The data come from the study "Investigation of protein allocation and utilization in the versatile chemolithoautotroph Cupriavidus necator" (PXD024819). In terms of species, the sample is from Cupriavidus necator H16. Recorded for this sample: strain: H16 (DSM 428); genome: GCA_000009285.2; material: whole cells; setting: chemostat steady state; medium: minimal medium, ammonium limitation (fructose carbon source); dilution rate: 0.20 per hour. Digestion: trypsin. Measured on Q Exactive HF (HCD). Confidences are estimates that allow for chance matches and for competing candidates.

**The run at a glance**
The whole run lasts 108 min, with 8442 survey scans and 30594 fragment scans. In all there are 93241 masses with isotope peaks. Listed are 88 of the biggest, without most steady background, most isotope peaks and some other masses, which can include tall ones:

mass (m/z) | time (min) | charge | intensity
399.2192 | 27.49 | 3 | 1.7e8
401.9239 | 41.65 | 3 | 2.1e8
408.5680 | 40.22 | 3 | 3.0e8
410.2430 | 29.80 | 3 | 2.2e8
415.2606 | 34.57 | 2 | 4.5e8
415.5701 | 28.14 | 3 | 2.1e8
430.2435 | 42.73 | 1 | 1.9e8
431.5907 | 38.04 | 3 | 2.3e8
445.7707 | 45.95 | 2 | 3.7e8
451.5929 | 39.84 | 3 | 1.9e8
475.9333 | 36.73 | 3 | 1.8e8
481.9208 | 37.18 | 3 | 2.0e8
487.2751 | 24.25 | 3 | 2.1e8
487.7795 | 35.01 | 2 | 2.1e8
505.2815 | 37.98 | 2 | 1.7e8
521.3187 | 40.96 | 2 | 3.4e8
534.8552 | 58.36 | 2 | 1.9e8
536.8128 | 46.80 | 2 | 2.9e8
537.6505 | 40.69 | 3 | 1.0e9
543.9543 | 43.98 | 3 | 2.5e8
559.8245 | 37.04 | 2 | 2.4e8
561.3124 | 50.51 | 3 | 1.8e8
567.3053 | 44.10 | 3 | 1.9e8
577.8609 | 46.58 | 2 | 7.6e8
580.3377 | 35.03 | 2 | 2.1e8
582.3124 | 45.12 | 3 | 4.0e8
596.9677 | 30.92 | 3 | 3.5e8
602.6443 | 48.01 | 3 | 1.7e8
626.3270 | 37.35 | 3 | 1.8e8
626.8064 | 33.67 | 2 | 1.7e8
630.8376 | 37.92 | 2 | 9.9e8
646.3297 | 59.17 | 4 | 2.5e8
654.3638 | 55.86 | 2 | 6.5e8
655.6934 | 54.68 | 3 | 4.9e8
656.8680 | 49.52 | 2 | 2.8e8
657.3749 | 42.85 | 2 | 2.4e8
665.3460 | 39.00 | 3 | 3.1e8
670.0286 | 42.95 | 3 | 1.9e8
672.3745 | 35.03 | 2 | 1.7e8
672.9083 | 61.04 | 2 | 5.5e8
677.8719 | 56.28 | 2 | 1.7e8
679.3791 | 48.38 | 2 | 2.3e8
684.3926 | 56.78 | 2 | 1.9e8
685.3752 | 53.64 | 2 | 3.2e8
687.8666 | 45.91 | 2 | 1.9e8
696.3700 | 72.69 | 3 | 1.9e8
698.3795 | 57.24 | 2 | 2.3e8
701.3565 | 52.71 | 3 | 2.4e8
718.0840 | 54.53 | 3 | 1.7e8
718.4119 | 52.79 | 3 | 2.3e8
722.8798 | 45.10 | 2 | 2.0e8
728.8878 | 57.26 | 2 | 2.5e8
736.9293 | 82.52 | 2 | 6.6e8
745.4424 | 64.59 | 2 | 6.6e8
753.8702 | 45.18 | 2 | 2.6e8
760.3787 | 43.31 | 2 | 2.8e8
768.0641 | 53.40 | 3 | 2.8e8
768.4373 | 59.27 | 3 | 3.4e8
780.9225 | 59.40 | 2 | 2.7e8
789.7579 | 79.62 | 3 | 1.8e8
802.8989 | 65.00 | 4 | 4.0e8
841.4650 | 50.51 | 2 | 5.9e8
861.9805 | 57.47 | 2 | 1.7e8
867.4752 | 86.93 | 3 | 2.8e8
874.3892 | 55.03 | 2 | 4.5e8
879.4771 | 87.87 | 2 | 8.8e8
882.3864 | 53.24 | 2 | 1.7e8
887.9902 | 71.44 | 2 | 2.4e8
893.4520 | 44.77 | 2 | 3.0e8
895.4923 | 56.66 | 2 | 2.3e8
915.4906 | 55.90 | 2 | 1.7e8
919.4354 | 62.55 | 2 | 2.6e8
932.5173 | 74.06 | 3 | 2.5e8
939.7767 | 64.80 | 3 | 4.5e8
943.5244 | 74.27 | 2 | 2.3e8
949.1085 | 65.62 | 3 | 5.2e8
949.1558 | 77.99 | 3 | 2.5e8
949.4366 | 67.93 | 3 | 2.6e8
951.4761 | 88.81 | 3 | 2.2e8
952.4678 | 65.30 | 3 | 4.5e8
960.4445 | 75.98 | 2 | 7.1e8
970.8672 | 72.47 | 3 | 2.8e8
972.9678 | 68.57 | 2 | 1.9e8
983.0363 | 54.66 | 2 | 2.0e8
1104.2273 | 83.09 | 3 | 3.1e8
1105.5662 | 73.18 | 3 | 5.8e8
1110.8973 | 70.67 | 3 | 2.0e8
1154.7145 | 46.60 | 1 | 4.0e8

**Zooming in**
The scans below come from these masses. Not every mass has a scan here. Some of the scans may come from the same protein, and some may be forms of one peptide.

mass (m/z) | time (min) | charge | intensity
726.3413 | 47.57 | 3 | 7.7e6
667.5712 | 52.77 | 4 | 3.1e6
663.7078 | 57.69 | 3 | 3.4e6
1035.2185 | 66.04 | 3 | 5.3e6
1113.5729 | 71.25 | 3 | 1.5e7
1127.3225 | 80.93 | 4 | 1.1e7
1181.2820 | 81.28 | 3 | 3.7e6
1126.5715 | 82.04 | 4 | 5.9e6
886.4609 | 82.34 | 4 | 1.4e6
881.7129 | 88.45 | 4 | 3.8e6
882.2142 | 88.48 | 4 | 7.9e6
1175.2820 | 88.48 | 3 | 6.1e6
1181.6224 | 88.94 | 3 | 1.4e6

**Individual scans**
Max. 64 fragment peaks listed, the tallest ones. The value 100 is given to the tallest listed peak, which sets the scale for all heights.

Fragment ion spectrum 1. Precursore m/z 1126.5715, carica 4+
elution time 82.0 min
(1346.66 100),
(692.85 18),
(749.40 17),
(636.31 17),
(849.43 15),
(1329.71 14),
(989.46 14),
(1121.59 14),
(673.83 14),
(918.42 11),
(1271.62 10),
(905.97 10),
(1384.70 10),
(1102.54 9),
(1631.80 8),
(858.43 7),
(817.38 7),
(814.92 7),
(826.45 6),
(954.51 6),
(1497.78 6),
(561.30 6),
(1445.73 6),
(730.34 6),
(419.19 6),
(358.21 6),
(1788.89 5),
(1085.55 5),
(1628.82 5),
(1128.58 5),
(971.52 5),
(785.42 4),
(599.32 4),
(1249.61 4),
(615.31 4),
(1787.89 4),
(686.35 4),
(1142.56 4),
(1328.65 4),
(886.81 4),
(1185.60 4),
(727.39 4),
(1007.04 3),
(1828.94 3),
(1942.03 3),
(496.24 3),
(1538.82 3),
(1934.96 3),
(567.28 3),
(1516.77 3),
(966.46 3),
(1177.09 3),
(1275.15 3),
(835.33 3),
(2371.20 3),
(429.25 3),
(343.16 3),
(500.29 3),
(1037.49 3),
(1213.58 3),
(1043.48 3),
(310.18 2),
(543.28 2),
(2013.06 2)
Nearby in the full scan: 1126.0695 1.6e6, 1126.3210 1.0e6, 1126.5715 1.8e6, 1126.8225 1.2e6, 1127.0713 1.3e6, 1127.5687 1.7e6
Candidates:
- RGVQTGQVQMGEILM[Oxidation]SLLANENPVFGVDAVPFLATSYGDAYK at M+1 | 90%
Identified fragments:
(1346.66 100) "none",
(692.85 18) "b13(2+)",
(749.40 17) "b14(2+)",
(636.31 17) "b12(2+)",
(849.43 15) "none",
(1329.71 14) "none",
(989.46 14) "none",
(1121.59 14) "none",
(673.83 14) "none",
(918.42 11) "none",
(1271.62 10) "b12",
(905.97 10) "none",
(1384.70 10) "b13",
(1102.54 9) "none",
(1631.80 8) "none",
(858.43 7) "none",
(817.38 7) "none",
(814.92 7) "none",
(826.45 6) "b8",
(954.51 6) "b9",
(1497.78 6) "b14",
(561.30 6) "none",
(1445.73 6) "none",
(730.34 6) "none",
(419.19 6) "internal FGVD",
(358.21 6) "internal PFL",
(1788.89 5) "none",
(1085.55 5) "b10",
(1628.82 5) "none",
(1128.58 5) "none",
(971.52 5) "none",
(785.42 4) "none",
(599.32 4) "none",
(1249.61 4) "none",
(615.31 4) "internal PVFGVD",
(1787.89 4) "none",
(686.35 4) "none",
(1142.56 4) "none",
(1328.65 4) "none",
(886.81 4) "none",
(1185.60 4) "none",
(727.39 4) "b7",
(1007.04 3) "none",
(1828.94 3) "none",
(1942.03 3) "none",
(496.24 3) "y4",
(1538.82 3) "none",
(1934.96 3) "none",
(567.28 3) "none",
(1516.77 3) "none",
(966.46 3) "none",
(1177.09 3) "none",
(1275.15 3) "none",
(835.33 3) "none",
(2371.20 3) "none",
(429.25 3) "internal PFLA",
(343.16 3) "internal GVDA",
(500.29 3) "internal PVFGV",
(1037.49 3) "none",
(1213.58 3) "none",
(1043.48 3) "none",
(310.18 2) "y2",
(543.28 2) "b10(2+)",
(2013.06 2) "none"

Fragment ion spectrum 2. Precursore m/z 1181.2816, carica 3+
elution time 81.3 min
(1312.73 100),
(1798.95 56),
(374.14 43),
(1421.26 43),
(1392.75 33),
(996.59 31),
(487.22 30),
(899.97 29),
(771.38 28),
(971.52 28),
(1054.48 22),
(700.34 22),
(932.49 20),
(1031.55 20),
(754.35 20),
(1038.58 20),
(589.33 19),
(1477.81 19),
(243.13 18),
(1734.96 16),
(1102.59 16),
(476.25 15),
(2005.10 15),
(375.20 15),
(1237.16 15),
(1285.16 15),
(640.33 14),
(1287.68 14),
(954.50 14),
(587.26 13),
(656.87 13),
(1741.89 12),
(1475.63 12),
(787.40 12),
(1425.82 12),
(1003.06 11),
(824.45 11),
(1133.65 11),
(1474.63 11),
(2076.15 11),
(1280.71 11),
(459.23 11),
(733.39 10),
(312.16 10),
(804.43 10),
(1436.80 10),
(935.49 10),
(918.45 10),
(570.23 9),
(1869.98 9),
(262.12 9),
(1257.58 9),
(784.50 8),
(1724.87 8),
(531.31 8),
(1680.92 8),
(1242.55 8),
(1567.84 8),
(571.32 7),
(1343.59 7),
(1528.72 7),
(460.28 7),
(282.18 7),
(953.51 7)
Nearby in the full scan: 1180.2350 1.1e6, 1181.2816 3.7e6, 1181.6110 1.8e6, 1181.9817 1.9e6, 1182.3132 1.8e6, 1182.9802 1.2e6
Candidates:
- LAPVDTNLFPGGFNNLAPEM[Oxidation]LPLAVQAAMAAIEK at M+2 | 90%
Identified fragments:
(1312.73 100) "y13",
(1798.95 56) "y17",
(374.14 43) "internal PEM[Oxidation]",
(1421.26 43) "none",
(1392.75 33) "none",
(996.59 31) "none",
(487.22 30) "internal PEM[Oxidation]L",
(899.97 29) "y17(2+)",
(771.38 28) "none",
(971.52 28) "b9",
(1054.48 22) "none",
(700.34 22) "none",
(932.49 20) "y9",
(1031.55 20) "y10",
(754.35 20) "none",
(1038.58 20) "none",
(589.33 19) "none",
(1477.81 19) "none",
(243.13 18) "none",
(1734.96 16) "none",
(1102.59 16) "y11",
(476.25 15) "internal TNLF",
(2005.10 15) "none",
(375.20 15) "internal NLF",
(1237.16 15) "none",
(1285.16 15) "y25(2+)",
(640.33 14) "internal PVDTNL",
(1287.68 14) "none",
(954.50 14) "b9-NH3",
(587.26 13) "internal PGGFNN",
(656.87 13) "y13(2+)",
(1741.89 12) "b17",
(1475.63 12) "none",
(787.40 12) "y8-NH3",
(1425.82 12) "y14",
(1003.06 11) "none",
(824.45 11) "b8",
(1133.65 11) "none",
(1474.63 11) "none",
(2076.15 11) "none",
(1280.71 11) "none",
(459.23 11) "none",
(733.39 10) "y7",
(312.16 10) "internal PVD",
(804.43 10) "y8",
(1436.80 10) "none",
(935.49 10) "y18(2+)",
(918.45 10) "none",
(570.23 9) "none",
(1869.98 9) "y18",
(262.12 9) "internal GGF",
(1257.58 9) "none",
(784.50 8) "none",
(1724.87 8) "b17-NH3",
(531.31 8) "y5",
(1680.92 8) "none",
(1242.55 8) "none",
(1567.84 8) "none",
(571.32 7) "none",
(1343.59 7) "none",
(1528.72 7) "none",
(460.28 7) "y4",
(282.18 7) "b3",
(953.51 7) "b9-H2O"

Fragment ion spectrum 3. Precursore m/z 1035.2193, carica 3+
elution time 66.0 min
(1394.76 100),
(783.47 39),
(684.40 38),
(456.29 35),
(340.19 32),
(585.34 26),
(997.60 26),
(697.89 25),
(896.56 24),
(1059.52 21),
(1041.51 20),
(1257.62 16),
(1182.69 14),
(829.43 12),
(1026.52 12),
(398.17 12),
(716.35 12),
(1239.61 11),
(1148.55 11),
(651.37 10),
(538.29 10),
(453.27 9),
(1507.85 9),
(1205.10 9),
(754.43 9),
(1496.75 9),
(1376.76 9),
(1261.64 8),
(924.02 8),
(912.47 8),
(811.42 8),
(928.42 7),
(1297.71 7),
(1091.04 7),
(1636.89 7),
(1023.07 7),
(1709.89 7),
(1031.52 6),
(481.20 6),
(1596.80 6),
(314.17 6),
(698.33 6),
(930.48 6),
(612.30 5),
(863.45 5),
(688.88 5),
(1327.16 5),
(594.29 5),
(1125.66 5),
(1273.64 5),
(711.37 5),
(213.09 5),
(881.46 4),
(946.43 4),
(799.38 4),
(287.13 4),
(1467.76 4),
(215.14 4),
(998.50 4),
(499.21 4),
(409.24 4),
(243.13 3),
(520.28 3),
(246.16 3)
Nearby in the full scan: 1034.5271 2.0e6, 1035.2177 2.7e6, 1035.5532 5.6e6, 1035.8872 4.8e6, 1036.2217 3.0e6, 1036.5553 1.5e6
Candidates:
- LGSLSEEITEPTPIELPDGQTLVVEPLAR | 99%
Identified fragments:
(1394.76 100) "y13",
(783.47 39) "y7",
(684.40 38) "y6",
(456.29 35) "y4",
(340.19 32) "internal PIE",
(585.34 26) "y5",
(997.60 26) "y9",
(697.89 25) "y13(2+)",
(896.56 24) "y8",
(1059.52 21) "b10",
(1041.51 20) "b10-H2O",
(1257.62 16) "b12",
(1182.69 14) "y11",
(829.43 12) "b8",
(1026.52 12) "none",
(398.17 12) "internal PDGQ",
(716.35 12) "b7",
(1239.61 11) "b12-H2O",
(1148.55 11) "none",
(651.37 10) "internal PTPIEL",
(538.29 10) "internal PTPIE",
(453.27 9) "internal PIEL",
(1507.85 9) "y14",
(1205.10 9) "none",
(754.43 9) "y14(2+)",
(1496.75 9) "none",
(1376.76 9) "y13-H2O",
(1261.64 8) "none",
(924.02 8) "y17(2+)",
(912.47 8) "b9-H2O",
(811.42 8) "b8-H2O",
(928.42 7) "none",
(1297.71 7) "y12",
(1091.04 7) "none",
(1636.89 7) "y15",
(1023.07 7) "y19(2+)",
(1709.89 7) "b16",
(1031.52 6) "none",
(481.20 6) "none",
(1596.80 6) "b15",
(314.17 6) "none",
(698.33 6) "b7-H2O",
(930.48 6) "b9",
(612.30 5) "internal PDGQTL",
(863.45 5) "none",
(688.88 5) "y13-H2O(2+)",
(1327.16 5) "none",
(594.29 5) "none",
(1125.66 5) "y10",
(1273.64 5) "none",
(711.37 5) "none",
(213.09 5) "internal PD",
(881.46 4) "none",
(946.43 4) "none",
(799.38 4) "none",
(287.13 4) "internal GQT",
(1467.76 4) "b14",
(215.14 4) "internal IT",
(998.50 4) "none",
(499.21 4) "internal PDGQT",
(409.24 4) "internal PTPI",
(243.13 3) "internal EI",
(520.28 3) "none",
(246.16 3) "y2"

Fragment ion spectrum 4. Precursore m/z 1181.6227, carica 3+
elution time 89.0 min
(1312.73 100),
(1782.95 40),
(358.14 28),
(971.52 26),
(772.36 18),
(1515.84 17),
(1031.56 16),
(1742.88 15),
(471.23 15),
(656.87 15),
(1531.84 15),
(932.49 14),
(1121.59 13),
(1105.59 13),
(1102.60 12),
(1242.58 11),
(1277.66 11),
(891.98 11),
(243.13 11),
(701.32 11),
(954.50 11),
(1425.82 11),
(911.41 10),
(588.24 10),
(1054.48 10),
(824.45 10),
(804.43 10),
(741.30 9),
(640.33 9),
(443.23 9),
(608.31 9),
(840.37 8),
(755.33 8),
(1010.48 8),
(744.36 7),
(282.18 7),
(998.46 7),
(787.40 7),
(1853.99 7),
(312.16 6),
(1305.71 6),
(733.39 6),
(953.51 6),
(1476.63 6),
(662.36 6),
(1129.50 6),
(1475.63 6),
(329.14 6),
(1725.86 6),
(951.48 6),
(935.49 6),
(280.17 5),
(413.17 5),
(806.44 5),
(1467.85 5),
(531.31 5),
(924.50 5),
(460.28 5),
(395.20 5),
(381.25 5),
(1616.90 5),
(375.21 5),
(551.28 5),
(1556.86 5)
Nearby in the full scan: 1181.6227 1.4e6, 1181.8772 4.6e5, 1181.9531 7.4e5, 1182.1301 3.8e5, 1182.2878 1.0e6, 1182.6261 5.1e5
Candidates:
- LAPVDTNLFP[Oxidation]GGFNNLAPEMLPLAVQAAMAAIEK at M+3 | 99%
Identified fragments:
(1312.73 100) "y13",
(1782.95 40) "y17",
(358.14 28) "internal PEM",
(971.52 26) "b9",
(772.36 18) "none",
(1515.84 17) "none",
(1031.56 16) "y10",
(1742.88 15) "none",
(471.23 15) "internal PEML",
(656.87 15) "y13(2+)",
(1531.84 15) "none",
(932.49 14) "y9",
(1121.59 13) "none",
(1105.59 13) "none",
(1102.60 12) "y11",
(1242.58 11) "none",
(1277.66 11) "none",
(891.98 11) "y17(2+)",
(243.13 11) "internal IE",
(701.32 11) "none",
(954.50 11) "b9-NH3",
(1425.82 11) "y14",
(911.41 10) "none",
(588.24 10) "none",
(1054.48 10) "none",
(824.45 10) "b8",
(804.43 10) "y8",
(741.30 9) "none",
(640.33 9) "internal PVDTNL",
(443.23 9) "none",
(608.31 9) "none",
(840.37 8) "none",
(755.33 8) "none",
(1010.48 8) "none",
(744.36 7) "none",
(282.18 7) "b3",
(998.46 7) "none",
(787.40 7) "y8-NH3",
(1853.99 7) "y18",
(312.16 6) "internal PVD",
(1305.71 6) "none",
(733.39 6) "y7",
(953.51 6) "b9-H2O",
(1476.63 6) "none",
(662.36 6) "y6",
(1129.50 6) "none",
(1475.63 6) "none",
(329.14 6) "none",
(1725.86 6) "none",
(951.48 6) "none",
(935.49 6) "none",
(280.17 5) "none",
(413.17 5) "none",
(806.44 5) "b8-H2O",
(1467.85 5) "none",
(531.31 5) "y5",
(924.50 5) "none",
(460.28 5) "y4",
(395.20 5) "none",
(381.25 5) "b4",
(1616.90 5) "none",
(375.21 5) "internal NLF",
(551.28 5) "none",
(1556.86 5) "y15"

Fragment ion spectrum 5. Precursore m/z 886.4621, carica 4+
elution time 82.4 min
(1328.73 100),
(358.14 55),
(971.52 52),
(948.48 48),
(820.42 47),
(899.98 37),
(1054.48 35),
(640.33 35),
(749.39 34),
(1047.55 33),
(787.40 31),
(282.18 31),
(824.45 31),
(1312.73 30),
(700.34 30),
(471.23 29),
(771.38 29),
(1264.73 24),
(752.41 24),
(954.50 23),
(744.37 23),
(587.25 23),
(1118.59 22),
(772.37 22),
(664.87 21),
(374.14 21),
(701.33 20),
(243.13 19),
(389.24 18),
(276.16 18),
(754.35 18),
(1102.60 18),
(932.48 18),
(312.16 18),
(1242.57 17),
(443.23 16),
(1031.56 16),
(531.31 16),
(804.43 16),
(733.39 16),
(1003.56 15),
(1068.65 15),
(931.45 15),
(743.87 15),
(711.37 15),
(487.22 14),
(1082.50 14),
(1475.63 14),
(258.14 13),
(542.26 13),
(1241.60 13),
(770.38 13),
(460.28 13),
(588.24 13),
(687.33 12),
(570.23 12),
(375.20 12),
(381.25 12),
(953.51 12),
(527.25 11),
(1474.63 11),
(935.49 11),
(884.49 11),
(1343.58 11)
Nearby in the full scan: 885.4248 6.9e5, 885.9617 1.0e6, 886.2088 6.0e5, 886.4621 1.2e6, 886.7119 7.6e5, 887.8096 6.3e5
Candidates:
- LAPVDTNLFPGGFNNLAPEMLPLAVQAAM[Oxidation]AAIEK at M+3 | 40%
- LAPVDTNLFPGGFNN[Deamidated]LAPEMLPLAVQAAM[Oxidation]AAIEK at M+2 | 30%
- LAPVDTNLFPGGFN[Deamidated]NLAPEMLPLAVQAAM[Oxidation]AAIEK at M+2 | 30%
A deamidated peptide is hard to tell from a heavier isotope of the unmodified one.
Identified fragments (first sequence):
(1328.73 100) "y13",
(358.14 55) "internal PEM",
(971.52 52) "b9",
(948.48 48) "y9",
(820.42 47) "y8",
(899.98 37) "y17(2+)",
(1054.48 35) "none",
(640.33 35) "internal PVDTNL",
(749.39 34) "y7",
(1047.55 33) "y10",
(787.40 31) "none",
(282.18 31) "b3",
(824.45 31) "b8",
(1312.73 30) "none",
(700.34 30) "none",
(471.23 29) "internal PEML",
(771.38 29) "none",
(1264.73 24) "y13-CH4SO",
(752.41 24) "none",
(954.50 23) "b9-NH3",
(744.37 23) "none",
(587.25 23) "internal PGGFNN",
(1118.59 22) "y11",
(772.37 22) "none",
(664.87 21) "y13(2+)",
(374.14 21) "none",
(701.33 20) "none",
(243.13 19) "internal IE",
(389.24 18) "y3",
(276.16 18) "y2",
(754.35 18) "none",
(1102.60 18) "none",
(932.48 18) "none",
(312.16 18) "internal PVD",
(1242.57 17) "none",
(443.23 16) "none",
(1031.56 16) "none",
(531.31 16) "y5",
(804.43 16) "none",
(733.39 16) "none",
(1003.56 15) "none",
(1068.65 15) "none",
(931.45 15) "y9-NH3",
(743.87 15) "none",
(711.37 15) "b7",
(487.22 14) "none",
(1082.50 14) "none",
(1475.63 14) "none",
(258.14 13) "y2-H2O",
(542.26 13) "none",
(1241.60 13) "none",
(770.38 13) "none",
(460.28 13) "y4",
(588.24 13) "none",
(687.33 12) "none",
(570.23 12) "none",
(375.20 12) "internal NLF",
(381.25 12) "b4",
(953.51 12) "b9-H2O",
(527.25 11) "internal PVDTN",
(1474.63 11) "none",
(935.49 11) "y18(2+)",
(884.49 11) "y9-CH4SO",
(1343.58 11) "none"

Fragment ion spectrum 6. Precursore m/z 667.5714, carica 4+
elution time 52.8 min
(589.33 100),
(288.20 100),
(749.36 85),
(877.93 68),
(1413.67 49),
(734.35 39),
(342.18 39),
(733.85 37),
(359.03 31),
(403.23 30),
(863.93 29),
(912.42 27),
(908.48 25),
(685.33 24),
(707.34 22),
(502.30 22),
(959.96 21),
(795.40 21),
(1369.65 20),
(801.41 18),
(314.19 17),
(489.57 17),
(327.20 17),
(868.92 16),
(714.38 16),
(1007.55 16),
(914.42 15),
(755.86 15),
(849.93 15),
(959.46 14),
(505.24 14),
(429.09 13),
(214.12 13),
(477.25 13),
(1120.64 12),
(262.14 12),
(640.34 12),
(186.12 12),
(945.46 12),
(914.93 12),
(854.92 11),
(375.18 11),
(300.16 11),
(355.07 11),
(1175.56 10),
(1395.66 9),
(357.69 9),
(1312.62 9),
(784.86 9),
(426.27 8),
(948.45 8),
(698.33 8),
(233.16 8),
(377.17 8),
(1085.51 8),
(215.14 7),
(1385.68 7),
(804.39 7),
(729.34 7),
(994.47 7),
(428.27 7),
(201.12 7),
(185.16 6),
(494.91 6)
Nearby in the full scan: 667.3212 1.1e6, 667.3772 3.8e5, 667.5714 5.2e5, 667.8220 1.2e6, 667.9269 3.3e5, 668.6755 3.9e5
Candidates:
- WFRLEWQEHTPPFYC[Carbamidomethyl]SVDLR at M+1 | 99%
Identified fragments:
(589.33 100) "y5",
(288.20 100) "y2",
(749.36 85) "y6",
(877.93 68) "b13(2+)",
(1413.67 49) "b10",
(734.35 39) "none",
(342.18 39) "internal PPF",
(733.85 37) "none",
(359.03 31) "none",
(403.23 30) "y3",
(863.93 29) "none",
(912.42 27) "y7",
(908.48 25) "none",
(685.33 24) "none",
(707.34 22) "b10(2+)",
(502.30 22) "y4",
(959.96 21) "b14(2+) M+1",
(795.40 21) "none",
(1369.65 20) "none",
(801.41 18) "none",
(314.19 17) "none",
(489.57 17) "none",
(327.20 17) "none",
(868.92 16) "b13-H2O(2+)",
(714.38 16) "b5-H2O",
(1007.55 16) "none",
(914.42 15) "none",
(755.86 15) "b11(2+)",
(849.93 15) "none",
(959.46 14) "b14(2+)",
(505.24 14) "internal PPFY",
(429.09 13) "none",
(214.12 13) "none",
(477.25 13) "none",
(1120.64 12) "none",
(262.14 12) "none",
(640.34 12) "none",
(186.12 12) "none",
(945.46 12) "none",
(914.93 12) "none",
(854.92 11) "none",
(375.18 11) "y6(2+)",
(300.16 11) "none",
(355.07 11) "none",
(1175.56 10) "b8",
(1395.66 9) "b10-H2O",
(357.69 9) "b5-H2O(2+)",
(1312.62 9) "b9",
(784.86 9) "none",
(426.27 8) "none",
(948.45 8) "none",
(698.33 8) "b10-H2O(2+)",
(233.16 8) "none",
(377.17 8) "none",
(1085.51 8) "none",
(215.14 7) "none",
(1385.68 7) "a10",
(804.39 7) "b12(2+)",
(729.34 7) "none",
(994.47 7) "none",
(428.27 7) "none",
(201.12 7) "none",
(185.16 6) "none",
(494.91 6) "none"

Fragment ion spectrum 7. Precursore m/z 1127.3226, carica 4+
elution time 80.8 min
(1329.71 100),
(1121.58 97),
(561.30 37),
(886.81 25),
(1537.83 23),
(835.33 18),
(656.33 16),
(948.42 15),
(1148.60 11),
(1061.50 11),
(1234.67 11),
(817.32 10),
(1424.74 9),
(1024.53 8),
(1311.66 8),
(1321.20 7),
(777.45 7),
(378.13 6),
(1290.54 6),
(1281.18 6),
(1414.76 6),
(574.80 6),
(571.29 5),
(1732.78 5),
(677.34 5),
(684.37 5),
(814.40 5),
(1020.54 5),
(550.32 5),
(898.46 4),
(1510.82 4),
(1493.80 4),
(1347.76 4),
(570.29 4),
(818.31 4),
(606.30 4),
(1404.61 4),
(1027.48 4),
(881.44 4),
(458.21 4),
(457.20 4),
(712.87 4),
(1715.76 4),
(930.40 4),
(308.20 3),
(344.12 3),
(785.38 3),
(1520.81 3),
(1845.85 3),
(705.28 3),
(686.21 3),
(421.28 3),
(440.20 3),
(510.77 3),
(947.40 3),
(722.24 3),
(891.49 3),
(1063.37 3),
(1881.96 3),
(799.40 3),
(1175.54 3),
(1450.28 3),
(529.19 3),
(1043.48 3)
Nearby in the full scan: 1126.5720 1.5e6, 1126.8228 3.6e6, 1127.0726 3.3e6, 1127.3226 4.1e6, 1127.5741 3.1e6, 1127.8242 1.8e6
Candidates:
- DFDPC[Carbamidomethyl]SILLNNDLSAGIPPILENINEQYLLPPLHAGWSTR at M+3 | 99%
Identified fragments:
(1329.71 100) "y23(2+)",
(1121.58 97) "y10",
(561.30 37) "y10(2+)",
(886.81 25) "y23(3+)",
(1537.83 23) "none",
(835.33 18) "b7",
(656.33 16) "none",
(948.42 15) "b8",
(1148.60 11) "none",
(1061.50 11) "b9",
(1234.67 11) "y11",
(817.32 10) "b7-H2O",
(1424.74 9) "none",
(1024.53 8) "y9",
(1311.66 8) "none",
(1321.20 7) "y23-NH3(2+)",
(777.45 7) "none",
(378.13 6) "b3",
(1290.54 6) "none",
(1281.18 6) "y22(2+)",
(1414.76 6) "y25(2+)",
(574.80 6) "none",
(571.29 5) "internal PC[Carbamidomethyl]SIL",
(1732.78 5) "b16",
(677.34 5) "y6",
(684.37 5) "internal PC[Carbamidomethyl]SILL",
(814.40 5) "y7",
(1020.54 5) "none",
(550.32 5) "internal PPILE",
(898.46 4) "none",
(1510.82 4) "y13",
(1493.80 4) "y27(2+)",
(1347.76 4) "y12",
(570.29 4) "none",
(818.31 4) "none",
(606.30 4) "y5",
(1404.61 4) "b12",
(1027.48 4) "none",
(881.44 4) "none",
(458.21 4) "internal PC[Carbamidomethyl]SI",
(457.20 4) "internal LNND",
(712.87 4) "none",
(1715.76 4) "b16-NH3",
(930.40 4) "b8-H2O",
(308.20 3) "internal IPP",
(344.12 3) "internal NND",
(785.38 3) "none",
(1520.81 3) "none",
(1845.85 3) "none",
(705.28 3) "none",
(686.21 3) "none",
(421.28 3) "internal IPPI",
(440.20 3) "none",
(510.77 3) "none",
(947.40 3) "none",
(722.24 3) "b6",
(891.49 3) "none",
(1063.37 3) "none",
(1881.96 3) "y16",
(799.40 3) "none",
(1175.54 3) "b10",
(1450.28 3) "y26(2+)",
(529.19 3) "none",
(1043.48 3) "b9-H2O"

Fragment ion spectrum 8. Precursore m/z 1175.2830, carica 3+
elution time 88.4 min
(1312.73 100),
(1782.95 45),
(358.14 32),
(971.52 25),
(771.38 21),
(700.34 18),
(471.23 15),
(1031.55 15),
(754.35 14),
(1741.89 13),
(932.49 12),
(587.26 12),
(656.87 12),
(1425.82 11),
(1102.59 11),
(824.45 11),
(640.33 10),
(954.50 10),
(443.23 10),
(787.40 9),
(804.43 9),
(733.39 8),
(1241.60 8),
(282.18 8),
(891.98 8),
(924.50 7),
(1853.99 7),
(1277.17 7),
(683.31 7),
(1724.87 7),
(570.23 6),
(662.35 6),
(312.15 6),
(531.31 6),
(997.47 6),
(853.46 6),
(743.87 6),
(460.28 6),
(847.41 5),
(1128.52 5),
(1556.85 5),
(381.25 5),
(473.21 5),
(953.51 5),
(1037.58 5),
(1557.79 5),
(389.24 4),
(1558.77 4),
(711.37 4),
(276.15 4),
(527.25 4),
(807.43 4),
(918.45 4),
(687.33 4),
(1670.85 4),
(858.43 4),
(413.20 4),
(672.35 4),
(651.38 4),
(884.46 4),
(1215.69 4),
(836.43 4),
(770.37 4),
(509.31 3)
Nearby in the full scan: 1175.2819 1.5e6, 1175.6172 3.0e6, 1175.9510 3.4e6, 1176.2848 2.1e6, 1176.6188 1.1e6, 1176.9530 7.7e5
Candidates:
- LAPVDTNLFPGGFNNLAPEMLPLAVQAAMAAIEK | 99%
Identified fragments:
(1312.73 100) "y13",
(1782.95 45) "y17",
(358.14 32) "internal PEM",
(971.52 25) "b9",
(771.38 21) "none",
(700.34 18) "none",
(471.23 15) "internal PEML",
(1031.55 15) "y10",
(754.35 14) "none",
(1741.89 13) "b17",
(932.49 12) "y9",
(587.26 12) "internal PGGFNN",
(656.87 12) "y13(2+)",
(1425.82 11) "y14",
(1102.59 11) "y11",
(824.45 11) "b8",
(640.33 10) "internal PVDTNL",
(954.50 10) "b9-NH3",
(443.23 10) "none",
(787.40 9) "y8-NH3",
(804.43 9) "y8",
(733.39 8) "y7",
(1241.60 8) "none",
(282.18 8) "b3",
(891.98 8) "y17(2+)",
(924.50 7) "none",
(1853.99 7) "y18",
(1277.17 7) "y25(2+)",
(683.31 7) "none",
(1724.87 7) "b17-NH3",
(570.23 6) "none",
(662.35 6) "y6",
(312.15 6) "internal PVD",
(531.31 6) "y5",
(997.47 6) "none",
(853.46 6) "none",
(743.87 6) "none",
(460.28 6) "y4",
(847.41 5) "none",
(1128.52 5) "none",
(1556.85 5) "y15",
(381.25 5) "b4",
(473.21 5) "internal PGGFN",
(953.51 5) "b9-H2O",
(1037.58 5) "none",
(1557.79 5) "none",
(389.24 4) "y3",
(1558.77 4) "none",
(711.37 4) "b7",
(276.15 4) "y2",
(527.25 4) "internal PVDTN",
(807.43 4) "b8-NH3",
(918.45 4) "none",
(687.33 4) "none",
(1670.85 4) "b16",
(858.43 4) "none",
(413.20 4) "internal PVDT",
(672.35 4) "none",
(651.38 4) "none",
(884.46 4) "none",
(1215.69 4) "y12",
(836.43 4) "none",
(770.37 4) "none",
(509.31 3) "internal PLAVQ"

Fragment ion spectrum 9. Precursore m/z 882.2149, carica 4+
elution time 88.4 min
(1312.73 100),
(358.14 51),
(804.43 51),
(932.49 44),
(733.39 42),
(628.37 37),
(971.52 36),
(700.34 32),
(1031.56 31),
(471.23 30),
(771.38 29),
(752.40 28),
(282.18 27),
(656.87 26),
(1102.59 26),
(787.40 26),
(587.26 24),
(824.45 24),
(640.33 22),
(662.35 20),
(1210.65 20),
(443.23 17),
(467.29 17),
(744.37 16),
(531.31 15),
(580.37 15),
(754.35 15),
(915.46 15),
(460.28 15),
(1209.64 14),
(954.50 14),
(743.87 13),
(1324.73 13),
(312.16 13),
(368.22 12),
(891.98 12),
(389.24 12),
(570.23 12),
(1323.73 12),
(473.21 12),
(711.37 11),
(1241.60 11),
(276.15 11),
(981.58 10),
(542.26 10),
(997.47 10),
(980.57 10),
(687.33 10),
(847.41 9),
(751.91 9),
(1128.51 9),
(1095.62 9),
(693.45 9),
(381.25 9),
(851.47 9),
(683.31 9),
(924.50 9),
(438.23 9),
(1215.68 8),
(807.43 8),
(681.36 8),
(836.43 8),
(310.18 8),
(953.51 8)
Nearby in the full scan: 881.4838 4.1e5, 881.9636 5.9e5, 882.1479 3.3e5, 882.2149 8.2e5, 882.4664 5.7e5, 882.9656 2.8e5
Candidates:
- LAPVDTNLFPGGFNNLAPEMLPLAVQAAMAAIEK at M+2 | 98%
Identified fragments:
(1312.73 100) "y13",
(358.14 51) "internal PEM",
(804.43 51) "y8",
(932.49 44) "y9",
(733.39 42) "y7",
(628.37 37) "none",
(971.52 36) "b9",
(700.34 32) "none",
(1031.56 31) "y10",
(471.23 30) "internal PEML",
(771.38 29) "none",
(752.40 28) "none",
(282.18 27) "b3",
(656.87 26) "y13(2+)",
(1102.59 26) "y11",
(787.40 26) "y8-NH3",
(587.26 24) "internal PGGFNN",
(824.45 24) "b8",
(640.33 22) "internal PVDTNL",
(662.35 20) "y6",
(1210.65 20) "none",
(443.23 17) "none",
(467.29 17) "none",
(744.37 16) "none",
(531.31 15) "y5",
(580.37 15) "none",
(754.35 15) "none",
(915.46 15) "y9-NH3",
(460.28 15) "y4",
(1209.64 14) "none",
(954.50 14) "b9-NH3",
(743.87 13) "none",
(1324.73 13) "none",
(312.16 13) "internal PVD",
(368.22 12) "none",
(891.98 12) "y17(2+)",
(389.24 12) "y3",
(570.23 12) "none",
(1323.73 12) "none",
(473.21 12) "internal PGGFN",
(711.37 11) "b7",
(1241.60 11) "none",
(276.15 11) "y2",
(981.58 10) "none",
(542.26 10) "none",
(997.47 10) "none",
(980.57 10) "none",
(687.33 10) "none",
(847.41 9) "none",
(751.91 9) "none",
(1128.51 9) "none",
(1095.62 9) "none",
(693.45 9) "none",
(381.25 9) "b4",
(851.47 9) "none",
(683.31 9) "none",
(924.50 9) "none",
(438.23 9) "none",
(1215.68 8) "y12",
(807.43 8) "b8-NH3",
(681.36 8) "internal PEMLPL",
(836.43 8) "none",
(310.18 8) "none",
(953.51 8) "b9-H2O"

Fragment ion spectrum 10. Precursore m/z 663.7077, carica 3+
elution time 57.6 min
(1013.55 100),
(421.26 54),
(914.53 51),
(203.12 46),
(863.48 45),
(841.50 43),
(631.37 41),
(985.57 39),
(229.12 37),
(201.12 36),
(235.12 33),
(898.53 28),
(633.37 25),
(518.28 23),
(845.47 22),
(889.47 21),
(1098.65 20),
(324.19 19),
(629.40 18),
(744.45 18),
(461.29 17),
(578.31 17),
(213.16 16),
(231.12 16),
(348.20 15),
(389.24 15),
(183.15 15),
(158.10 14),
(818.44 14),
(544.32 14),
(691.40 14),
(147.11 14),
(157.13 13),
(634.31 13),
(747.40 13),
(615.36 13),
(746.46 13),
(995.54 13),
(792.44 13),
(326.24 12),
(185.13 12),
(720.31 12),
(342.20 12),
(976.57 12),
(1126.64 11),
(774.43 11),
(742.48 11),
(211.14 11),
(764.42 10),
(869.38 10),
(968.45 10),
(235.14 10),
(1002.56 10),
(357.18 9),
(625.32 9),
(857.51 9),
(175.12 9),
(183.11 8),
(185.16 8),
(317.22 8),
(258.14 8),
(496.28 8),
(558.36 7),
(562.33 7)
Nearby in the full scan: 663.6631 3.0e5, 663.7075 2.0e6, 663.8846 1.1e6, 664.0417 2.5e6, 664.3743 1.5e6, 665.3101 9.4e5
Candidates:
- MVPHLITALN[Deamidated]GPLLELEK | 99%
Identified fragments:
(1013.55 100) "y9",
(421.26 54) "y7(2+)",
(914.53 51) "none",
(203.12 46) "a2",
(863.48 45) "b8",
(841.50 43) "y7",
(631.37 41) "y5",
(985.57 39) "none",
(229.12 37) "internal LN[Deamidated]",
(201.12 36) "internal LN[Deamidated]-CO",
(235.12 33) "internal PH",
(898.53 28) "y8",
(633.37 25) "internal PHLITA",
(518.28 23) "y4",
(845.47 22) "b8-H2O",
(889.47 21) "none",
(1098.65 20) "none",
(324.19 19) "none",
(629.40 18) "none",
(744.45 18) "y6",
(461.29 17) "internal PHLI",
(578.31 17) "b5",
(213.16 16) "none",
(231.12 16) "b2",
(348.20 15) "internal PHL",
(389.24 15) "y3",
(183.15 15) "internal PL-CO",
(158.10 14) "none",
(818.44 14) "none",
(544.32 14) "none",
(691.40 14) "b6",
(147.11 14) "y1",
(157.13 13) "internal AL-CO",
(634.31 13) "none",
(747.40 13) "none",
(615.36 13) "none",
(746.46 13) "none",
(995.54 13) "y9-H2O",
(792.44 13) "b7",
(326.24 12) "none",
(185.13 12) "internal AL",
(720.31 12) "none",
(342.20 12) "none",
(976.57 12) "b9",
(1126.64 11) "y10",
(774.43 11) "b7-H2O",
(742.48 11) "none",
(211.14 11) "internal PL",
(764.42 10) "none",
(869.38 10) "none",
(968.45 10) "none",
(235.14 10) "none",
(1002.56 10) "none",
(357.18 9) "internal ALN[Deamidated]G",
(625.32 9) "none",
(857.51 9) "none",
(175.12 9) "none",
(183.11 8) "none",
(185.16 8) "none",
(317.22 8) "none",
(258.14 8) "y2-H2O",
(496.28 8) "none",
(558.36 7) "none",
(562.33 7) "internal PHLIT"

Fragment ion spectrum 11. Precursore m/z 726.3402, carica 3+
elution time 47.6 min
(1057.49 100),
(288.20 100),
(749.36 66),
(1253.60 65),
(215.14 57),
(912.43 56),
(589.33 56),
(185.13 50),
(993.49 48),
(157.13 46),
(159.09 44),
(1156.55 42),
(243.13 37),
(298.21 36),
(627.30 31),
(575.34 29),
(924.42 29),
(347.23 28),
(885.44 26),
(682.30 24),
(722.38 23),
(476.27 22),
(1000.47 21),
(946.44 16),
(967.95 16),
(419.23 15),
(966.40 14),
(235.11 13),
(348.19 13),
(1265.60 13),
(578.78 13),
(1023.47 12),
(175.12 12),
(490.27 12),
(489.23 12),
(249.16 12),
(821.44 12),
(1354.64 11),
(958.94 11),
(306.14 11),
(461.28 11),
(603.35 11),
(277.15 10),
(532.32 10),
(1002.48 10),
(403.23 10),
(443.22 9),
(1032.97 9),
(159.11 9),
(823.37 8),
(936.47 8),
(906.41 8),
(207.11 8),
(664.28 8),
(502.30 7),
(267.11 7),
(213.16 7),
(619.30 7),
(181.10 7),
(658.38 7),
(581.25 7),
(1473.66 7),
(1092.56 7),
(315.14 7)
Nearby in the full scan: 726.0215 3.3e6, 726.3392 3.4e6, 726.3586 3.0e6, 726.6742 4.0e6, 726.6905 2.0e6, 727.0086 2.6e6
Candidates:
- LEWQEHTPPFYC[Carbamidomethyl]SVDLR | 99%
Identified fragments:
(1057.49 100) "none",
(288.20 100) "y2",
(749.36 66) "y6",
(1253.60 65) "y10",
(215.14 57) "a2",
(912.43 56) "y7",
(589.33 56) "y5",
(185.13 50) "none",
(993.49 48) "none",
(157.13 46) "none",
(159.09 44) "imm W",
(1156.55 42) "y9",
(243.13 37) "b2",
(298.21 36) "none",
(627.30 31) "y10(2+)",
(575.34 29) "none",
(924.42 29) "b7",
(347.23 28) "none",
(885.44 26) "none",
(682.30 24) "none",
(722.38 23) "none",
(476.27 22) "none",
(1000.47 21) "none",
(946.44 16) "none",
(967.95 16) "y15(2+)",
(419.23 15) "none",
(966.40 14) "none",
(235.11 13) "none",
(348.19 13) "none",
(1265.60 13) "b10",
(578.78 13) "y9(2+)",
(1023.47 12) "y16-H2O(2+)",
(175.12 12) "y1",
(490.27 12) "none",
(489.23 12) "none",
(249.16 12) "none",
(821.44 12) "none",
(1354.64 11) "y11",
(958.94 11) "y15-H2O(2+)",
(306.14 11) "none",
(461.28 11) "none",
(603.35 11) "none",
(277.15 10) "none",
(532.32 10) "none",
(1002.48 10) "none",
(403.23 10) "y3",
(443.22 9) "none",
(1032.97 9) "none",
(159.11 9) "none",
(823.37 8) "b6",
(936.47 8) "none",
(906.41 8) "b7-H2O",
(207.11 8) "none",
(664.28 8) "none",
(502.30 7) "y4",
(267.11 7) "internal EH",
(213.16 7) "none",
(619.30 7) "none",
(181.10 7) "none",
(658.38 7) "none",
(581.25 7) "internal WQEH",
(1473.66 7) "none",
(1092.56 7) "none",
(315.14 7) "internal WQ"

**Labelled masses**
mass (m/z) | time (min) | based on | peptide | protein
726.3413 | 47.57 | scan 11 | LEWQEHTPPFYC[Carbamidomethyl]SVDLR | gshA
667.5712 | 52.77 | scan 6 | WFRLEWQEHTPPFYC[Carbamidomethyl]SVDLR at M+1 | gshA
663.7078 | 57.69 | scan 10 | MVPHLITALN[Deamidated]GPLLELEK | gshA
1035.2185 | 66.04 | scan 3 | LGSLSEEITEPTPIELPDGQTLVVEPLAR | gshA
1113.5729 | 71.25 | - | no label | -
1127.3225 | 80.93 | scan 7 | DFDPC[Carbamidomethyl]SILLNNDLSAGIPPILENINEQYLLPPLHAGWSTR at M+3 | gshA
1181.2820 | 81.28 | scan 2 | LAPVDTNLFPGGFNNLAPEM[Oxidation]LPLAVQAAMAAIEK at M+2 | gshA
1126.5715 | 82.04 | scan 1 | RGVQTGQVQMGEILM[Oxidation]SLLANENPVFGVDAVPFLATSYGDAYK at M+1 | -
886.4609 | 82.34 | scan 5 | LAPVDTNLFPGGFNNLAPEMLPLAVQAAM[Oxidation]AAIEK at M+3 (uncertain) | gshA
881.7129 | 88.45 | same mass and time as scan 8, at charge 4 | LAPVDTNLFPGGFNNLAPEMLPLAVQAAMAAIEK | gshA
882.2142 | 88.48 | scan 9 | LAPVDTNLFPGGFNNLAPEMLPLAVQAAMAAIEK at M+2 | gshA
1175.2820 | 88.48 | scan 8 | LAPVDTNLFPGGFNNLAPEMLPLAVQAAMAAIEK | gshA
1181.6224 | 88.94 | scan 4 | LAPVDTNLFP[Oxidation]GGFNNLAPEMLPLAVQAAMAAIEK at M+3 | gshA

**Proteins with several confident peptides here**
- Scans 2, 3, 4, 5, 6, 7, 8, 9, 10 and 11: 6 peptides of Gamma-glutamate-cysteine ligase (gshA, Q0KEU8). These scans cover residues 1-18, 30-49, 55-88, 129-157 and 169-208 of its 431 residues.